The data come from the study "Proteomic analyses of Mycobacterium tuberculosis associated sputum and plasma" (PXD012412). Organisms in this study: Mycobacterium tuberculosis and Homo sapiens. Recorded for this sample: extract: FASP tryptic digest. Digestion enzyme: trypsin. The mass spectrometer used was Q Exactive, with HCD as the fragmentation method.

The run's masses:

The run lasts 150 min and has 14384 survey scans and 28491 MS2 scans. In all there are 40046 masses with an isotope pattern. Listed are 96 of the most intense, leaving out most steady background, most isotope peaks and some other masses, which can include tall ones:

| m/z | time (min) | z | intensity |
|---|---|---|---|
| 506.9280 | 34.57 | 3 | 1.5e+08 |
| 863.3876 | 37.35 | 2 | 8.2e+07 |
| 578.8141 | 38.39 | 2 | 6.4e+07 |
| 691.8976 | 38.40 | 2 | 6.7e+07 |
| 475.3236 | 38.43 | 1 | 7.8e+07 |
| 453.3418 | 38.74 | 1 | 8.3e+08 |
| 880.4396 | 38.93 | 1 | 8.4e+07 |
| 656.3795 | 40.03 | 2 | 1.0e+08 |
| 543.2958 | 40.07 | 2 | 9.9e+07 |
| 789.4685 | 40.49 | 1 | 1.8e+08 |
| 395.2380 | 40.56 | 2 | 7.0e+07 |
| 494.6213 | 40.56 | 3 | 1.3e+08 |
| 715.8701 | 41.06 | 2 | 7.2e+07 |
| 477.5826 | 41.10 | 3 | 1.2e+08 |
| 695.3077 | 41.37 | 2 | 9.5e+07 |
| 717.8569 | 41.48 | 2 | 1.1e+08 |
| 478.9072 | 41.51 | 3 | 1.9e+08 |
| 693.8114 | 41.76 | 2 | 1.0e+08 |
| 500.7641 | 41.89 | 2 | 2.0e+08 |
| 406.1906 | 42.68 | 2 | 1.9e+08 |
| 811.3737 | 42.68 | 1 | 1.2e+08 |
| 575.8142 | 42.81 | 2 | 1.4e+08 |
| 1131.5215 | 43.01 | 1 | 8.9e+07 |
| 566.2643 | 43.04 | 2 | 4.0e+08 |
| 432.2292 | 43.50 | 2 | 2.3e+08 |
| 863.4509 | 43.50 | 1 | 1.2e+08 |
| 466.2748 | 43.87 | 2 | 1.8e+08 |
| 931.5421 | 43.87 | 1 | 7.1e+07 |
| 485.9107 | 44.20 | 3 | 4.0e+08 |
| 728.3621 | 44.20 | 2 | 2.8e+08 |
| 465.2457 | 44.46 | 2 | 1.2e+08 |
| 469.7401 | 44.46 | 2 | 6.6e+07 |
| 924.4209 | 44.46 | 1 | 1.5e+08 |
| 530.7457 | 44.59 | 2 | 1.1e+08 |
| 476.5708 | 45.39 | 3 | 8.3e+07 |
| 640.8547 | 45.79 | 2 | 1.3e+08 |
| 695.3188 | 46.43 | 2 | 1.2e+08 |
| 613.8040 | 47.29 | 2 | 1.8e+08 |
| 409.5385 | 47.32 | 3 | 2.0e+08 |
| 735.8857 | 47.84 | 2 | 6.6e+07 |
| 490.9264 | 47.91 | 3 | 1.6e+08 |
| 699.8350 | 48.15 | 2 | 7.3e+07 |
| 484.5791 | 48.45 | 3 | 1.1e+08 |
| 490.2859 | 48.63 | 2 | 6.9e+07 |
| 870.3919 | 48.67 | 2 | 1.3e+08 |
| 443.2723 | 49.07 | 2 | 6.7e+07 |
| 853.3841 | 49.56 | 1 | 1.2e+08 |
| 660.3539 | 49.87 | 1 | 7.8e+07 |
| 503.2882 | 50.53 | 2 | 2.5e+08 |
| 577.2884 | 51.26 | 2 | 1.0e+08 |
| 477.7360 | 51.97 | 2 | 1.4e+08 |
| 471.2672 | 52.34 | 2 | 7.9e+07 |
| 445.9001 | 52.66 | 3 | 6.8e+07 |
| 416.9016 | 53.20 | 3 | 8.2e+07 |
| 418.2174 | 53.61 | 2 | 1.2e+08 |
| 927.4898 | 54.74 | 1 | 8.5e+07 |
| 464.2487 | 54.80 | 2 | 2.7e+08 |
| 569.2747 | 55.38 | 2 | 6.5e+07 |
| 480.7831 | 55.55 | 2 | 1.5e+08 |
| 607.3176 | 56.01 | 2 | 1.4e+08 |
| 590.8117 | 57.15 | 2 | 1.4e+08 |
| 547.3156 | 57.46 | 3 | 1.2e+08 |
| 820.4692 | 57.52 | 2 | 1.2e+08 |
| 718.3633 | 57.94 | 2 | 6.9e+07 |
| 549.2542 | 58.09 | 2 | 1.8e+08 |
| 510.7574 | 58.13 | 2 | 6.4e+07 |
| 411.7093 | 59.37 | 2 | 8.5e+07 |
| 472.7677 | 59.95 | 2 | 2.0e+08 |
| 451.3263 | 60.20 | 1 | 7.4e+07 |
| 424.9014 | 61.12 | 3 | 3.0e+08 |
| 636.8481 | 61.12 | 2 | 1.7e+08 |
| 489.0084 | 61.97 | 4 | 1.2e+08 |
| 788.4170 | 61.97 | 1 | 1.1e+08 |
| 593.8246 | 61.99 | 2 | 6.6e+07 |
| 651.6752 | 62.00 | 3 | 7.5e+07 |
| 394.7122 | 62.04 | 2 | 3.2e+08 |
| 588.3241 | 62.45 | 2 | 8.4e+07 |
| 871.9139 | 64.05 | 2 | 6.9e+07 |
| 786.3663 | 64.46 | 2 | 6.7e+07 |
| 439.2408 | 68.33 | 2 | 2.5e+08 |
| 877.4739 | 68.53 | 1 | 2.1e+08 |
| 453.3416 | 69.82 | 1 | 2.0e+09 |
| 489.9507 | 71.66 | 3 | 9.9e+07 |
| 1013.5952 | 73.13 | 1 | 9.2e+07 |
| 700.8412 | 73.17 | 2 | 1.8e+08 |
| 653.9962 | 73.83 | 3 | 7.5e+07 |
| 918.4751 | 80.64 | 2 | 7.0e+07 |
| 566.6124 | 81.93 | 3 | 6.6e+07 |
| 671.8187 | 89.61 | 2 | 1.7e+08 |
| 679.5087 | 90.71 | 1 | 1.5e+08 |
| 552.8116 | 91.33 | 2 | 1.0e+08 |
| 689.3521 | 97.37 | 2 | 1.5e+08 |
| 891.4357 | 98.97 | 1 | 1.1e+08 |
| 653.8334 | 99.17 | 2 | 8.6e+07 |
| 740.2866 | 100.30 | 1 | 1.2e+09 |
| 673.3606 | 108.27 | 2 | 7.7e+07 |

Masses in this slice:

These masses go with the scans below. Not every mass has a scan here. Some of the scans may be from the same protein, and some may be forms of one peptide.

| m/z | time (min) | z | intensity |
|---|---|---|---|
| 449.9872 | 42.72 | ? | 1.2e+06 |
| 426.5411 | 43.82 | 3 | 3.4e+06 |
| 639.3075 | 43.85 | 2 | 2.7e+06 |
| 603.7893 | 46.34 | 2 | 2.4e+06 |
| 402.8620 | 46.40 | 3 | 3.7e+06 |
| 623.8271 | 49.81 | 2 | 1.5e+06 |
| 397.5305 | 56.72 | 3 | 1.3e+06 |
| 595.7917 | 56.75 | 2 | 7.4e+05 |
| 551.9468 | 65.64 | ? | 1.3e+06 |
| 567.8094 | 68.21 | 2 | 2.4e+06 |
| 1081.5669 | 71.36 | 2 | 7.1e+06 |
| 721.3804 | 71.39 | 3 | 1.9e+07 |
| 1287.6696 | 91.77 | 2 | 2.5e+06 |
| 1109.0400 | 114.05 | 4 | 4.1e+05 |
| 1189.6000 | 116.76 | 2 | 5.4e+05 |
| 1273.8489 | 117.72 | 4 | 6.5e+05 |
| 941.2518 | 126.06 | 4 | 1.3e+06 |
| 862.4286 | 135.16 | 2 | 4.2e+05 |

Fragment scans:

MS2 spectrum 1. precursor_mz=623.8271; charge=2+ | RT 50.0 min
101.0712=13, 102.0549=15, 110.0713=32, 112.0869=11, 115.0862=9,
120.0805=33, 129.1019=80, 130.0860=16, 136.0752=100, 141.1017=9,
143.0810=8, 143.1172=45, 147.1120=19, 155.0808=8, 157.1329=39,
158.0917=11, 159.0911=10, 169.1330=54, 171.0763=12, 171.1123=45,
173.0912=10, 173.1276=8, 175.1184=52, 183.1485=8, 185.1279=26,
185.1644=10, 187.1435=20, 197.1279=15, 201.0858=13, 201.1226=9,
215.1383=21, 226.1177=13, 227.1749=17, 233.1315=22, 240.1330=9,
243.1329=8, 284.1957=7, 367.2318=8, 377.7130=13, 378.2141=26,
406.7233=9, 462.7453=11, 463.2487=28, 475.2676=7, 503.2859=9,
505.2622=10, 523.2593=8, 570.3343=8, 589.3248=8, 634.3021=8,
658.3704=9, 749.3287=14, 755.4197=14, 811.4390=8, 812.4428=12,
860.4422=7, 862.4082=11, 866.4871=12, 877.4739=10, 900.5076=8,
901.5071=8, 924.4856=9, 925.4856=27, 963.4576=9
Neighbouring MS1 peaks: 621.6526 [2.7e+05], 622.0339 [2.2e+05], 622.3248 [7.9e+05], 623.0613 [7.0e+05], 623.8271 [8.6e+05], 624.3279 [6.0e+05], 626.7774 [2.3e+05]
Candidate: AVLTIDEKGTEA
Confidence: probable, 90%
Fragment ions:
101.0712=13 = none, 102.0549=15 = immonium E, 110.0713=32 = none, 112.0869=11 = none, 115.0862=9 = none,
120.0805=33 = none, 129.1019=80 = none, 130.0860=16 = none, 136.0752=100 = none, 141.1017=9 = none,
143.0810=8 = none, 143.1172=45 = a2, 147.1120=19 = none, 155.0808=8 = none, 157.1329=39 = none,
158.0917=11 = none, 159.0911=10 = none, 169.1330=54 = none, 171.0763=12 = none, 171.1123=45 = b2,
173.0912=10 = none, 173.1276=8 = none, 175.1184=52 = none, 183.1485=8 = none, 185.1279=26 = none,
185.1644=10 = none, 187.1435=20 = none, 197.1279=15 = none, 201.0858=13 = y2-H2O, 201.1226=9 = none,
215.1383=21 = none, 226.1177=13 = none, 227.1749=17 = none, 233.1315=22 = none, 240.1330=9 = none,
243.1329=8 = none, 284.1957=7 = b3, 367.2318=8 = b4-H2O, 377.7130=13 = none, 378.2141=26 = none,
406.7233=9 = none, 462.7453=11 = none, 463.2487=28 = none, 475.2676=7 = none, 503.2859=9 = none,
505.2622=10 = y5, 523.2593=8 = none, 570.3343=8 = none, 589.3248=8 = none, 634.3021=8 = y6,
658.3704=9 = none, 749.3287=14 = y7, 755.4197=14 = none, 811.4390=8 = none, 812.4428=12 = none,
860.4422=7 = none, 862.4082=11 = y8, 866.4871=12 = none, 877.4739=10 = none, 900.5076=8 = none,
901.5071=8 = none, 924.4856=9 = none, 925.4856=27 = none, 963.4576=9 = y9

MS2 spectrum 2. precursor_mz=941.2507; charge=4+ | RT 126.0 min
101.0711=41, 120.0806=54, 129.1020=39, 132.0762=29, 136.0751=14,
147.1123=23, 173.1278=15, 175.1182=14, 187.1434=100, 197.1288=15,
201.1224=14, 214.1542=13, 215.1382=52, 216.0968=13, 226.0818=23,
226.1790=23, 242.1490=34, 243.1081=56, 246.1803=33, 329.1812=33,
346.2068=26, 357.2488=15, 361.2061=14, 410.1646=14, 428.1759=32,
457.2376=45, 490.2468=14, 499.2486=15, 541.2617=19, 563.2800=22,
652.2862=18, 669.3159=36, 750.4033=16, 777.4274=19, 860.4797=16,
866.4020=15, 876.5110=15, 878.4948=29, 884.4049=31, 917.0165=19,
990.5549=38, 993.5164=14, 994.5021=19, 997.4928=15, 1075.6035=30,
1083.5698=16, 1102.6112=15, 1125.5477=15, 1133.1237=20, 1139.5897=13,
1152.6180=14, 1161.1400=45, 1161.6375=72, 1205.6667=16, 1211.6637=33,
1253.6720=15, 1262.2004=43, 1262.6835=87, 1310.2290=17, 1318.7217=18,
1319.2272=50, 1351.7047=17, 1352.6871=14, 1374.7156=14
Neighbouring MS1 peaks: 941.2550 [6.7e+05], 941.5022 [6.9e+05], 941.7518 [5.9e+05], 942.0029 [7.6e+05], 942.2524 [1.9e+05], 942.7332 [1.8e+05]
Candidate: TLNQPDSQLQLTTGNGLFLSEGLKLVDKFLEDVK selected as M+1
Confidence: uncertain, 50%
Runners-up: TLNQPDSQLQLTTGN[Deamidated]GLFLSEGLKLVDKFLEDVK (outside chance, 35%)
The extra dalton could be deamidation or an isotope peak.
Fragment ions under the best match:
101.0711=41 = immonium Q, 120.0806=54 = immonium F, 129.1020=39 = y1-H2O, 132.0762=29 = none, 136.0751=14 = none,
147.1123=23 = y1, 173.1278=15 = int LS-CO, 175.1182=14 = none, 187.1434=100 = a2, 197.1288=15 = b2-H2O,
201.1224=14 = int LS, 214.1542=13 = int QL-CO, 215.1382=52 = b2, 216.0968=13 = int SQ, 226.0818=23 = none,
226.1790=23 = none, 242.1490=34 = int QL, 243.1081=56 = int NQ, 246.1803=33 = y2, 329.1812=33 = b3,
346.2068=26 = none, 357.2488=15 = none, 361.2061=14 = y3, 410.1646=14 = none, 428.1759=32 = int QPDS,
457.2376=45 = b4, 490.2468=14 = y4, 499.2486=15 = none, 541.2617=19 = int PDSQL, 563.2800=22 = none,
652.2862=18 = b6-NH3, 669.3159=36 = b6, 750.4033=16 = y6, 777.4274=19 = none, 860.4797=16 = y15++,
866.4020=15 = b8-H2O, 876.5110=15 = none, 878.4948=29 = y7, 884.4049=31 = b8, 917.0165=19 = y16++,
990.5549=38 = y17++, 993.5164=14 = y8, 994.5021=19 = none, 997.4928=15 = b9, 1075.6035=30 = y19++,
1083.5698=16 = none, 1102.6112=15 = none, 1125.5477=15 = b10, 1133.1237=20 = none, 1139.5897=13 = none,
1152.6180=14 = y21-NH3++, 1161.1400=45 = y21++, 1161.6375=72 = y21++ isotope, 1205.6667=16 = y10, 1211.6637=33 = y22++,
1253.6720=15 = y23-NH3++, 1262.2004=43 = y23++, 1262.6835=87 = none, 1310.2290=17 = y24-NH3++, 1318.7217=18 = y24++,
1319.2272=50 = y24++ isotope, 1351.7047=17 = none, 1352.6871=14 = none, 1374.7156=14 = none

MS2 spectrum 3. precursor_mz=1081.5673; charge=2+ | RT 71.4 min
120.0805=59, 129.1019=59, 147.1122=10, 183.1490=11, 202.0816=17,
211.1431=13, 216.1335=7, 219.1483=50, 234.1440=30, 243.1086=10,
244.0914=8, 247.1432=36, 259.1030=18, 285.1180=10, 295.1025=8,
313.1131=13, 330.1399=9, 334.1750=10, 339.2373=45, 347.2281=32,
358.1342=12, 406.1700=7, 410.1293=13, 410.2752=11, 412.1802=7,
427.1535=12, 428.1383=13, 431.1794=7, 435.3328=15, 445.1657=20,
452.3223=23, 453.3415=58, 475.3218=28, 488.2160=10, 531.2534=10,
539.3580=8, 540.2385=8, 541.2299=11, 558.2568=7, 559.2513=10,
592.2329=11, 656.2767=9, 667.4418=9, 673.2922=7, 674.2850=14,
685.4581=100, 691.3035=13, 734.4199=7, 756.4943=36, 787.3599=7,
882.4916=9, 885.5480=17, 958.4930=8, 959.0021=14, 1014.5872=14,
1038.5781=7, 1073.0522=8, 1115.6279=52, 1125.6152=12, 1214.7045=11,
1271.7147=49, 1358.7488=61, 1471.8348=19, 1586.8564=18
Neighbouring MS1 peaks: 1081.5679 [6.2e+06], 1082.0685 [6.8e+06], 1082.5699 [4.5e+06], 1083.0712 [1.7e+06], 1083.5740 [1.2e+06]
Candidate: VFSNGADLSGVTEEAPLKLSK
Confidence: secure, 99%
Fragment ions:
120.0805=59 = immonium F, 129.1019=59 = y1-H2O, 147.1122=10 = y1, 183.1490=11 = int PL-CO, 202.0816=17 = int SN,
211.1431=13 = int PL, 216.1335=7 = y2-H2O, 219.1483=50 = a2, 234.1440=30 = y2, 243.1086=10 = int NGA,
244.0914=8 = int GAD, 247.1432=36 = b2, 259.1030=18 = int SNG, 285.1180=10 = none, 295.1025=8 = none,
313.1131=13 = none, 330.1399=9 = int SNGA, 334.1750=10 = b3, 339.2373=45 = int PLK, 347.2281=32 = y3,
358.1342=12 = int NGAD, 406.1700=7 = int FSNG, 410.1293=13 = none, 410.2752=11 = int APLK, 412.1802=7 = none,
427.1535=12 = none, 428.1383=13 = none, 431.1794=7 = int TEEA, 435.3328=15 = none, 445.1657=20 = none,
452.3223=23 = int PLKL, 453.3415=58 = none, 475.3218=28 = y4, 488.2160=10 = b5-NH3, 531.2534=10 = none,
539.3580=8 = none, 540.2385=8 = none, 541.2299=11 = none, 558.2568=7 = none, 559.2513=10 = b6-NH3,
592.2329=11 = none, 656.2767=9 = none, 667.4418=9 = y6-H2O, 673.2922=7 = b7-H2O, 674.2850=14 = none,
685.4581=100 = y6, 691.3035=13 = b7, 734.4199=7 = none, 756.4943=36 = y7, 787.3599=7 = b8-NH3,
882.4916=9 = none, 885.5480=17 = none, 958.4930=8 = y19++, 959.0021=14 = y19++ isotope, 1014.5872=14 = y9,
1038.5781=7 = none, 1073.0522=8 = precursor-NH3++, 1115.6279=52 = y10, 1125.6152=12 = none, 1214.7045=11 = y11,
1271.7147=49 = y12, 1358.7488=61 = y13, 1471.8348=19 = y14, 1586.8564=18 = y15

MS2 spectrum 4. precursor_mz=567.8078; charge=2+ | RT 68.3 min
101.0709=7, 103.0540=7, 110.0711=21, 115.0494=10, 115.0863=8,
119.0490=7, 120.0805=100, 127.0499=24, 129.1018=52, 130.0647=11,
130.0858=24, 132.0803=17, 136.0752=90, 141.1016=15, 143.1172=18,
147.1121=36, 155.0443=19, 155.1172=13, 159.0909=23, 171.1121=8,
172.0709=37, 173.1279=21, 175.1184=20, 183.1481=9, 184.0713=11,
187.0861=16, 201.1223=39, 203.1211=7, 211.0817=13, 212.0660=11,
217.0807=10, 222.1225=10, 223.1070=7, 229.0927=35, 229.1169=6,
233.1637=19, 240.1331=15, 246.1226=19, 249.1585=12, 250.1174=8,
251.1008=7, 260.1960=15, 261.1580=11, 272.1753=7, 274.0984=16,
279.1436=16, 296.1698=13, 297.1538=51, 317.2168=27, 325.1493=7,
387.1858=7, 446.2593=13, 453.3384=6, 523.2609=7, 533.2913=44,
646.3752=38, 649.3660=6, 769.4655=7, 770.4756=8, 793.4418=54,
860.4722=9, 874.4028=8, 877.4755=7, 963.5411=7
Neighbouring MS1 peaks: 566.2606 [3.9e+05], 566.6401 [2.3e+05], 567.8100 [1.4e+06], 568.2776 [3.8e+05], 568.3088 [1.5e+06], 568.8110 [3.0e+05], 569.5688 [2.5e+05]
Candidate: GNGLFLSEGLK
Confidence: secure, 99%
Fragment ions:
101.0709=7 = none, 103.0540=7 = none, 110.0711=21 = none, 115.0494=10 = none, 115.0863=8 = none,
119.0490=7 = none, 120.0805=100 = immonium F, 127.0499=24 = none, 129.1018=52 = y1-H2O, 130.0647=11 = none,
130.0858=24 = y1-NH3, 132.0803=17 = none, 136.0752=90 = none, 141.1016=15 = none, 143.1172=18 = none,
147.1121=36 = y1, 155.0443=19 = b2-NH3, 155.1172=13 = none, 159.0909=23 = none, 171.1121=8 = none,
172.0709=37 = b2, 173.1279=21 = none, 175.1184=20 = none, 183.1481=9 = none, 184.0713=11 = none,
187.0861=16 = none, 201.1223=39 = none, 203.1211=7 = none, 211.0817=13 = b3-H2O, 212.0660=11 = b3-NH3,
217.0807=10 = none, 222.1225=10 = none, 223.1070=7 = none, 229.0927=35 = b3, 229.1169=6 = none,
233.1637=19 = none, 240.1331=15 = none, 246.1226=19 = none, 249.1585=12 = none, 250.1174=8 = none,
251.1008=7 = none, 260.1960=15 = y2, 261.1580=11 = none, 272.1753=7 = none, 274.0984=16 = none,
279.1436=16 = none, 296.1698=13 = none, 297.1538=51 = none, 317.2168=27 = y3, 325.1493=7 = b4-NH3,
387.1858=7 = int LSEG, 446.2593=13 = y4, 453.3384=6 = none, 523.2609=7 = none, 533.2913=44 = y5,
646.3752=38 = y6, 649.3660=6 = none, 769.4655=7 = none, 770.4756=8 = none, 793.4418=54 = y7,
860.4722=9 = none, 874.4028=8 = none, 877.4755=7 = none, 963.5411=7 = y9

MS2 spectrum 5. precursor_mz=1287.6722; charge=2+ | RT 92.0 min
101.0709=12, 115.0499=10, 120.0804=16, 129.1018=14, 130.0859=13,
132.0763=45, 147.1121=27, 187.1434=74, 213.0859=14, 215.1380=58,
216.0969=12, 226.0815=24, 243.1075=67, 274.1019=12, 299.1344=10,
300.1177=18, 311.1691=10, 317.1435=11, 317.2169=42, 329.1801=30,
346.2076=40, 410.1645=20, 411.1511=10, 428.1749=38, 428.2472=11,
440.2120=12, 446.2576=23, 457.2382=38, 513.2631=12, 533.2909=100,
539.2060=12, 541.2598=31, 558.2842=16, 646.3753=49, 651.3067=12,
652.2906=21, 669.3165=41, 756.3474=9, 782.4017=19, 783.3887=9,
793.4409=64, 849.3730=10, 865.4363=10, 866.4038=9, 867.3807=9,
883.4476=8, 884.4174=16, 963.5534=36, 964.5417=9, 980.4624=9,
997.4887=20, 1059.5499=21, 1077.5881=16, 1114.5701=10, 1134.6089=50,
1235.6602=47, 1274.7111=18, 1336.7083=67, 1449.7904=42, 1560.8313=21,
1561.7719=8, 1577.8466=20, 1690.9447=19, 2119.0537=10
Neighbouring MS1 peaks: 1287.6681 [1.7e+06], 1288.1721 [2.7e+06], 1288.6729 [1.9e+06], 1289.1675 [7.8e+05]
Compared with scan 4, this peptide measures about 1439.73 Da heavier. Shared peaks include that scan's y1, y3, y4, y5, y6, y7 and y9.
Candidate: TLNQPDSQLQLTTGNGLFLSEGLK
Confidence: secure, 99%
Fragment ions:
101.0709=12 = immonium Q, 115.0499=10 = none, 120.0804=16 = immonium F, 129.1018=14 = y1-H2O, 130.0859=13 = y1-NH3,
132.0763=45 = none, 147.1121=27 = y1, 187.1434=74 = a2, 213.0859=14 = int PD, 215.1380=58 = b2,
216.0969=12 = int SQ, 226.0815=24 = none, 243.1075=67 = int NQ, 274.1019=12 = int SEG, 299.1344=10 = none,
300.1177=18 = int PDS, 311.1691=10 = b3-H2O, 317.1435=11 = none, 317.2169=42 = y3, 329.1801=30 = b3,
346.2076=40 = none, 410.1645=20 = none, 411.1511=10 = none, 428.1749=38 = int QPDS, 428.2472=11 = y4-H2O,
440.2120=12 = b4-NH3, 446.2576=23 = y4, 457.2382=38 = b4, 513.2631=12 = none, 533.2909=100 = y5,
539.2060=12 = none, 541.2598=31 = int PDSQL, 558.2842=16 = none, 646.3753=49 = y6, 651.3067=12 = b6-H2O,
652.2906=21 = b6-NH3, 669.3165=41 = b6, 756.3474=9 = b7, 782.4017=19 = none, 783.3887=9 = none,
793.4409=64 = y7, 849.3730=10 = none, 865.4363=10 = none, 866.4038=9 = b8-H2O, 867.3807=9 = b8-NH3,
883.4476=8 = none, 884.4174=16 = none, 963.5534=36 = y9, 964.5417=9 = none, 980.4624=9 = b9-NH3,
997.4887=20 = b9, 1059.5499=21 = y20++, 1077.5881=16 = y10, 1114.5701=10 = y21-H2O++, 1134.6089=50 = y11,
1235.6602=47 = y12, 1274.7111=18 = none, 1336.7083=67 = y13, 1449.7904=42 = y14, 1560.8313=21 = y15-NH3,
1561.7719=8 = none, 1577.8466=20 = y15, 1690.9447=19 = none, 2119.0537=10 = none

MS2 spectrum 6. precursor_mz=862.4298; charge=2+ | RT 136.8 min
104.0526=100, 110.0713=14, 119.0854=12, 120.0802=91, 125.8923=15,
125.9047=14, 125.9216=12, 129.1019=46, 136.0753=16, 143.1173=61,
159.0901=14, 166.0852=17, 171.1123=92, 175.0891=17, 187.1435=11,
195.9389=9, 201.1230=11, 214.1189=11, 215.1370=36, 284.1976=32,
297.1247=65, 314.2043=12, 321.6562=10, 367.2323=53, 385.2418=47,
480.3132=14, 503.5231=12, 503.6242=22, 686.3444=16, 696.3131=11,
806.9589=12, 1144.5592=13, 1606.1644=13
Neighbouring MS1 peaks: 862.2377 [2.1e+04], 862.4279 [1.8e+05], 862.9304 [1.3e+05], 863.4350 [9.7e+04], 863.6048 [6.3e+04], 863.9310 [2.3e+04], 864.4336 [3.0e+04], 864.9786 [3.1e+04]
Candidate: AVLTIDEKGTEAAGAMF
Confidence: probable, 90%
Fragment ions:
104.0526=100 = immonium M, 110.0713=14 = none, 119.0854=12 = none, 120.0802=91 = immonium F, 125.8923=15 = none,
125.9047=14 = none, 125.9216=12 = none, 129.1019=46 = none, 136.0753=16 = none, 143.1173=61 = a2,
159.0901=14 = none, 166.0852=17 = y1, 171.1123=92 = b2, 175.0891=17 = none, 187.1435=11 = int LT-CO,
195.9389=9 = none, 201.1230=11 = none, 214.1189=11 = none, 215.1370=36 = int LT, 284.1976=32 = b3,
297.1247=65 = y2, 314.2043=12 = int VLT, 321.6562=10 = none, 367.2323=53 = b4-H2O, 385.2418=47 = b4,
480.3132=14 = b5-H2O, 503.5231=12 = none, 503.6242=22 = none, 686.3444=16 = none, 696.3131=11 = none,
806.9589=12 = none, 1144.5592=13 = none, 1606.1644=13 = none

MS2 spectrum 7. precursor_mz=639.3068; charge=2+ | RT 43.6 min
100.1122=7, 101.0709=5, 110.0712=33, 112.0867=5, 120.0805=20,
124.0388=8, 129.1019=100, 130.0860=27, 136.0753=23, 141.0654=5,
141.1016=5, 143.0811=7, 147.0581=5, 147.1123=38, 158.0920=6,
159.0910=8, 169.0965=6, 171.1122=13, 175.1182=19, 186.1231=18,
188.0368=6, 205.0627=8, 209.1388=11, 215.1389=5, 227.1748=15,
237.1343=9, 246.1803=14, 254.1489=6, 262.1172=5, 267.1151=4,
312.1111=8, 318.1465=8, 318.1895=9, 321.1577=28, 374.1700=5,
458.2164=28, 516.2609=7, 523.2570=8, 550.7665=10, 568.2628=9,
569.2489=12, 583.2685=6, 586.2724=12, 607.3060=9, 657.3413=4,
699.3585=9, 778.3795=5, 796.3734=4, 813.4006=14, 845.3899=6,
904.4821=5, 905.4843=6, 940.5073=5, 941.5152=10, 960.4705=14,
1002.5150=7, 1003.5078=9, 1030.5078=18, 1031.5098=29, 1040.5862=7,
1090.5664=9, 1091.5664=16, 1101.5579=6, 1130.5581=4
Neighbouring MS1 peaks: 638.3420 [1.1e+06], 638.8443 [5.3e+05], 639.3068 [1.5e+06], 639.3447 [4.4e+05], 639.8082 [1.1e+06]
Candidate: LGM[Oxidation]FNIQHC[Propionamide]K
Confidence: probable, 90%
Fragment ions:
100.1122=7 = none, 101.0709=5 = immonium Q, 110.0712=33 = immonium H, 112.0867=5 = none, 120.0805=20 = immonium F,
124.0388=8 = none, 129.1019=100 = y1-H2O, 130.0860=27 = y1-NH3, 136.0753=23 = none, 141.0654=5 = none,
141.1016=5 = none, 143.0811=7 = none, 147.0581=5 = none, 147.1123=38 = y1, 158.0920=6 = none,
159.0910=8 = none, 169.0965=6 = none, 171.1122=13 = b2, 175.1182=19 = none, 186.1231=18 = none,
188.0368=6 = none, 205.0627=8 = none, 209.1388=11 = none, 215.1389=5 = none, 227.1748=15 = none,
237.1343=9 = none, 246.1803=14 = none, 254.1489=6 = b3-CH4SO, 262.1172=5 = none, 267.1151=4 = none,
312.1111=8 = none, 318.1465=8 = b3, 318.1895=9 = none, 321.1577=28 = y2, 374.1700=5 = none,
458.2164=28 = y3, 516.2609=7 = none, 523.2570=8 = none, 550.7665=10 = none, 568.2628=9 = y4-H2O,
569.2489=12 = y4-NH3, 583.2685=6 = none, 586.2724=12 = y4, 607.3060=9 = precursor-CH4SO++, 657.3413=4 = none,
699.3585=9 = y5, 778.3795=5 = none, 796.3734=4 = y6-NH3, 813.4006=14 = y6, 845.3899=6 = none,
904.4821=5 = none, 905.4843=6 = none, 940.5073=5 = none, 941.5152=10 = none, 960.4705=14 = y7,
1002.5150=7 = none, 1003.5078=9 = none, 1030.5078=18 = none, 1031.5098=29 = none, 1040.5862=7 = none,
1090.5664=9 = none, 1091.5664=16 = none, 1101.5579=6 = none, 1130.5581=4 = none

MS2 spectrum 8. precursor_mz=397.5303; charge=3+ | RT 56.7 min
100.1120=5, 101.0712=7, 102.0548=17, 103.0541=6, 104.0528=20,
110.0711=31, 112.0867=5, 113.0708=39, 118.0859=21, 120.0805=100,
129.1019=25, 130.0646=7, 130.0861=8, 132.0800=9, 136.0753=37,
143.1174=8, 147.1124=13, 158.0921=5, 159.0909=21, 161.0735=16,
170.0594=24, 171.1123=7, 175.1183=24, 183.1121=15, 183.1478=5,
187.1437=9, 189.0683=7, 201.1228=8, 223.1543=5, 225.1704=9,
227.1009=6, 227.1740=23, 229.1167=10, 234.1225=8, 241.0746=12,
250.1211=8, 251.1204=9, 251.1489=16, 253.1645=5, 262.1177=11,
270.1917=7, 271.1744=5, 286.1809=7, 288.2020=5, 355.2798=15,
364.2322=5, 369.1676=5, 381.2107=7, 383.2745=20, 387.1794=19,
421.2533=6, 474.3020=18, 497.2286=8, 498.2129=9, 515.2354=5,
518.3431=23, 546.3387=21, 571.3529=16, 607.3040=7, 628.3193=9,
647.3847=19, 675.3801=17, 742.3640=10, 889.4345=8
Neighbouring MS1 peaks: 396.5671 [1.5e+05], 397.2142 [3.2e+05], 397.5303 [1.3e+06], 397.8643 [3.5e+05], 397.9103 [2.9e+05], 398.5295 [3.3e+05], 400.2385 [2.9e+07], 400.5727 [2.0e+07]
Candidate: LGMFNIQHCK
Confidence: secure, 99%
Fragment ions:
100.1120=5 = none, 101.0712=7 = immonium Q, 102.0548=17 = none, 103.0541=6 = none, 104.0528=20 = immonium M,
110.0711=31 = immonium H, 112.0867=5 = none, 113.0708=39 = none, 118.0859=21 = none, 120.0805=100 = immonium F,
129.1019=25 = y1-H2O, 130.0646=7 = none, 130.0861=8 = y1-NH3, 132.0800=9 = none, 136.0753=37 = none,
143.1174=8 = a2, 147.1124=13 = y1, 158.0921=5 = none, 159.0909=21 = none, 161.0735=16 = none,
170.0594=24 = none, 171.1123=7 = b2, 175.1183=24 = none, 183.1121=15 = none, 183.1478=5 = none,
187.1437=9 = none, 189.0683=7 = none, 201.1228=8 = none, 223.1543=5 = none, 225.1704=9 = none,
227.1009=6 = none, 227.1740=23 = none, 229.1167=10 = none, 234.1225=8 = none, 241.0746=12 = none,
250.1211=8 = y2, 251.1204=9 = none, 251.1489=16 = none, 253.1645=5 = none, 262.1177=11 = none,
270.1917=7 = none, 271.1744=5 = none, 286.1809=7 = none, 288.2020=5 = none, 355.2798=15 = none,
364.2322=5 = none, 369.1676=5 = y3-H2O, 381.2107=7 = none, 383.2745=20 = none, 387.1794=19 = y3,
421.2533=6 = none, 474.3020=18 = none, 497.2286=8 = y4-H2O, 498.2129=9 = y4-NH3, 515.2354=5 = y4,
518.3431=23 = none, 546.3387=21 = none, 571.3529=16 = none, 607.3040=7 = none, 628.3193=9 = y5,
647.3847=19 = none, 675.3801=17 = none, 742.3640=10 = y6, 889.4345=8 = y7

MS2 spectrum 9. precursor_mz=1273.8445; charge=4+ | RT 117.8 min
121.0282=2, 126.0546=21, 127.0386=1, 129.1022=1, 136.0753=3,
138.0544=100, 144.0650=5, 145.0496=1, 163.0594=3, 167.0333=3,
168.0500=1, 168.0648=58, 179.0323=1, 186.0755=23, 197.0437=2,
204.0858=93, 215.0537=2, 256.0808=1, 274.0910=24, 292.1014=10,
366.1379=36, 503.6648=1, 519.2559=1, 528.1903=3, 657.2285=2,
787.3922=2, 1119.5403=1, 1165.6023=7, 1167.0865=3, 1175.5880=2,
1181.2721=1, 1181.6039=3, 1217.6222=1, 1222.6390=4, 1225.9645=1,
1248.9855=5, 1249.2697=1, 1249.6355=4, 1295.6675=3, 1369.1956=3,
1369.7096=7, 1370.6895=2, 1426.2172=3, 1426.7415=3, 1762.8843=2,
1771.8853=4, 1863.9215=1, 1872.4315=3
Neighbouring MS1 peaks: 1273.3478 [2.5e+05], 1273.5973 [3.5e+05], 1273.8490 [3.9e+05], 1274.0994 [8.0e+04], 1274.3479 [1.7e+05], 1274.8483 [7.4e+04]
Candidate: none found

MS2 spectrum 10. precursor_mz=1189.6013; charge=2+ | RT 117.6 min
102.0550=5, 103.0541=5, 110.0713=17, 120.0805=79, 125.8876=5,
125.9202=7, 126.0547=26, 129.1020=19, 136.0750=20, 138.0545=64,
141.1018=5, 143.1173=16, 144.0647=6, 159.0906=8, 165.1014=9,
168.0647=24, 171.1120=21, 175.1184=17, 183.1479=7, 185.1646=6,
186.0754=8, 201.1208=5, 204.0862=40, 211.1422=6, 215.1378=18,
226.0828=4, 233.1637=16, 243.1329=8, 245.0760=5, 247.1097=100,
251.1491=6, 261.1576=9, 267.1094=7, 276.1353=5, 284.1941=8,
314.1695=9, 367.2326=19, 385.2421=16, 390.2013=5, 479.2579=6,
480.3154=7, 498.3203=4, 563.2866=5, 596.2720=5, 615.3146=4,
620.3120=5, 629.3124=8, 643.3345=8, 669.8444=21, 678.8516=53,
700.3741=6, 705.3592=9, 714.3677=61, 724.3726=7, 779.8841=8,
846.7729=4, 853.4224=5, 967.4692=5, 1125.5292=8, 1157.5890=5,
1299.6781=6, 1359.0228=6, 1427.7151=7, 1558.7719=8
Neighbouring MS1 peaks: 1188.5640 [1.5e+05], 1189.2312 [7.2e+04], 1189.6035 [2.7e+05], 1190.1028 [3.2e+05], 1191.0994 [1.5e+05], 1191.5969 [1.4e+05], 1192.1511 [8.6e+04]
Compared with scan 6, the neutral mass is about 654.34 Da heavier. Shared peaks include that scan's b2, b3 and b4.
Candidate: AVLTIDEKGTEAAGAMFLEAIPM
Confidence: secure, 99%
Fragment ions:
102.0550=5 = immonium E, 103.0541=5 = none, 110.0713=17 = none, 120.0805=79 = immonium F, 125.8876=5 = none,
125.9202=7 = none, 126.0547=26 = none, 129.1020=19 = none, 136.0750=20 = none, 138.0545=64 = none,
141.1018=5 = none, 143.1173=16 = a2, 144.0647=6 = none, 159.0906=8 = none, 165.1014=9 = none,
168.0647=24 = none, 171.1120=21 = b2, 175.1184=17 = none, 183.1479=7 = int IP-CO, 185.1646=6 = none,
186.0754=8 = none, 201.1208=5 = none, 204.0862=40 = none, 211.1422=6 = int IP, 215.1378=18 = int LT,
226.0828=4 = none, 233.1637=16 = int FL-CO, 243.1329=8 = int LE, 245.0760=5 = int DE, 247.1097=100 = y2,
251.1491=6 = none, 261.1576=9 = int FL, 267.1094=7 = none, 276.1353=5 = none, 284.1941=8 = b3,
314.1695=9 = int LEA, 367.2326=19 = b4-H2O, 385.2421=16 = b4, 390.2013=5 = int FLE, 479.2579=6 = none,
480.3154=7 = b5-H2O, 498.3203=4 = b5, 563.2866=5 = none, 596.2720=5 = none, 615.3146=4 = none,
620.3120=5 = none, 629.3124=8 = none, 643.3345=8 = none, 669.8444=21 = b14-H2O++, 678.8516=53 = b14++,
700.3741=6 = none, 705.3592=9 = b15-H2O++, 714.3677=61 = b15++, 724.3726=7 = b7-H2O, 779.8841=8 = b16++,
846.7729=4 = none, 853.4224=5 = b17++, 967.4692=5 = none, 1125.5292=8 = none, 1157.5890=5 = b11,
1299.6781=6 = b13, 1359.0228=6 = none, 1427.7151=7 = b15, 1558.7719=8 = b16

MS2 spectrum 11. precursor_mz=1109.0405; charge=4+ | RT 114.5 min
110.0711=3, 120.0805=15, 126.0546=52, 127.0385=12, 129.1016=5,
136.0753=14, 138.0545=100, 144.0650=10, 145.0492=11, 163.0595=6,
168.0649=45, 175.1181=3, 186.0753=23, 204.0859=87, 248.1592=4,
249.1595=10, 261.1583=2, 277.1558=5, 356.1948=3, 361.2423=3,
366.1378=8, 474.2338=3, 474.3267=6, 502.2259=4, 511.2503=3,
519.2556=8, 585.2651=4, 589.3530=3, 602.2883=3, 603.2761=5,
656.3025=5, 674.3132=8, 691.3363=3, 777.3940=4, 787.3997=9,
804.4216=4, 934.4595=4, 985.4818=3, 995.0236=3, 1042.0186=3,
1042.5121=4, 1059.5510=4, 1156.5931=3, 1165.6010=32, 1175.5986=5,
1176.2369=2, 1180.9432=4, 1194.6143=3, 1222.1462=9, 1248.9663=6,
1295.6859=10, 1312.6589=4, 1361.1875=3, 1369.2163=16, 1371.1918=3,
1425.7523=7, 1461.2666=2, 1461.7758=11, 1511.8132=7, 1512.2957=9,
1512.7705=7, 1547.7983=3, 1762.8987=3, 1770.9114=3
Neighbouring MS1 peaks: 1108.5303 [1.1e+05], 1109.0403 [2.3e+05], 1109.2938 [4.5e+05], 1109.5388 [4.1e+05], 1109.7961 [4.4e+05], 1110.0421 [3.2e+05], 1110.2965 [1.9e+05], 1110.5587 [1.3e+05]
Candidate: no reliable match

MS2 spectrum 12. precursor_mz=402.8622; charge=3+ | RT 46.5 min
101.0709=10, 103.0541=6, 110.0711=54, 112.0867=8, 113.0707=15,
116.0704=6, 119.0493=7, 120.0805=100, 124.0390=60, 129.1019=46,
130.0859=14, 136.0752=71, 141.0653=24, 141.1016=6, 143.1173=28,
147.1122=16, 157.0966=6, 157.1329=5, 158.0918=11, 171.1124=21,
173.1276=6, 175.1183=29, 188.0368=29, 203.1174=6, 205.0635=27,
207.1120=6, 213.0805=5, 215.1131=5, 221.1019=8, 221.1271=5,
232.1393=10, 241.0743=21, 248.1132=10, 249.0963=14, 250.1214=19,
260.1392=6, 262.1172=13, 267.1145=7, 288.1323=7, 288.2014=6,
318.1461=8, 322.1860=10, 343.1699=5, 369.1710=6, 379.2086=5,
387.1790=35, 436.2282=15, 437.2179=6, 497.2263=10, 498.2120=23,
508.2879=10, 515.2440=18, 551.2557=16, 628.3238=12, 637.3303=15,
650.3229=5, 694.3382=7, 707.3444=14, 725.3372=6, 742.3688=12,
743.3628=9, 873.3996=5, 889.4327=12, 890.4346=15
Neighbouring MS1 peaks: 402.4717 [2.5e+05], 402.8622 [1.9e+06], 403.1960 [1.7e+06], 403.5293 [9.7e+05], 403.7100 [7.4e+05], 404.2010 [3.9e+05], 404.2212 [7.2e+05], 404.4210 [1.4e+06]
Against scan 8, this peptide measures about 16.00 Da heavier. The peaks in common include scan 8's b2, y1, y2, y3, y4, y5, y6 and y7.
Candidate: LGM[Oxidation]FNIQHCK
Confidence: secure, 99%
Fragment ions:
101.0709=10 = immonium Q, 103.0541=6 = none, 110.0711=54 = immonium H, 112.0867=8 = none, 113.0707=15 = none,
116.0704=6 = none, 119.0493=7 = none, 120.0805=100 = immonium F, 124.0390=60 = none, 129.1019=46 = y1-H2O,
130.0859=14 = y1-NH3, 136.0752=71 = none, 141.0653=24 = none, 141.1016=6 = none, 143.1173=28 = a2,
147.1122=16 = y1, 157.0966=6 = none, 157.1329=5 = none, 158.0918=11 = none, 171.1124=21 = b2,
173.1276=6 = none, 175.1183=29 = none, 188.0368=29 = none, 203.1174=6 = none, 205.0635=27 = none,
207.1120=6 = none, 213.0805=5 = none, 215.1131=5 = none, 221.1019=8 = none, 221.1271=5 = none,
232.1393=10 = none, 241.0743=21 = none, 248.1132=10 = none, 249.0963=14 = none, 250.1214=19 = y2,
260.1392=6 = none, 262.1172=13 = none, 267.1145=7 = none, 288.1323=7 = none, 288.2014=6 = none,
318.1461=8 = b3, 322.1860=10 = none, 343.1699=5 = none, 369.1710=6 = y3-H2O, 379.2086=5 = int IQH,
387.1790=35 = y3, 436.2282=15 = none, 437.2179=6 = none, 497.2263=10 = y4-H2O, 498.2120=23 = y4-NH3,
508.2879=10 = none, 515.2440=18 = y4, 551.2557=16 = none, 628.3238=12 = y5, 637.3303=15 = none,
650.3229=5 = none, 694.3382=7 = none, 707.3444=14 = none, 725.3372=6 = y6-NH3, 742.3688=12 = y6,
743.3628=9 = none, 873.3996=5 = none, 889.4327=12 = y7, 890.4346=15 = none

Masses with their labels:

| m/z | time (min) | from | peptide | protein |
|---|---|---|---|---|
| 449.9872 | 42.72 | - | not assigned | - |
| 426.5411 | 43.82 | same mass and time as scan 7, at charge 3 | LGM[Oxidation]FNIQHC[Propionamide]K | SERPINA1 |
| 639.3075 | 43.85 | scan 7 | LGM[Oxidation]FNIQHC[Propionamide]K | SERPINA1 |
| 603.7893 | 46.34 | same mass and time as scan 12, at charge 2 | LGM[Oxidation]FNIQHCK | SERPINA1 |
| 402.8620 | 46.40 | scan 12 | LGM[Oxidation]FNIQHCK | SERPINA1 |
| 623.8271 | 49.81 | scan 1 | AVLTIDEKGTEA | SERPINA1 (or a close relative) |
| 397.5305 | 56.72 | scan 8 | LGMFNIQHCK | SERPINA1 |
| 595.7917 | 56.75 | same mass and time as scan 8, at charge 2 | LGMFNIQHCK | SERPINA1 |
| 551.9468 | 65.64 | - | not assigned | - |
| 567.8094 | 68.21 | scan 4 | GNGLFLSEGLK | SERPINA1 |
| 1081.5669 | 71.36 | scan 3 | VFSNGADLSGVTEEAPLKLSK | SERPINA1 |
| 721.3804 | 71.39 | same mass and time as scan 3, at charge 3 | VFSNGADLSGVTEEAPLKLSK | SERPINA1 |
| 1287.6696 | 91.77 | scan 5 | TLNQPDSQLQLTTGNGLFLSEGLK | SERPINA1 |
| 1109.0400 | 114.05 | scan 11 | not assigned | - |
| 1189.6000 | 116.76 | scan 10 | AVLTIDEKGTEAAGAMFLEAIPM | SERPINA1 |
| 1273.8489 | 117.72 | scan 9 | not assigned | - |
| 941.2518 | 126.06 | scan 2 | TLNQPDSQLQLTTGNGLFLSEGLKLVDKFLEDVK selected as M+1 (uncertain) | SERPINA1 |
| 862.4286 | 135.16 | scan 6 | AVLTIDEKGTEAAGAMF | SERPINA1 |

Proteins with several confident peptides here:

- Scans 1, 2, 3, 4, 5, 6, 7, 8, 10 and 12: 8 peptides of Alpha-1-antitrypsin (SERPINA1, P01009). These scans cover residues 126-159, 248-257, 335-355 and 360-382 of its 418 residues. 1 of the peptides could also come from a close relative.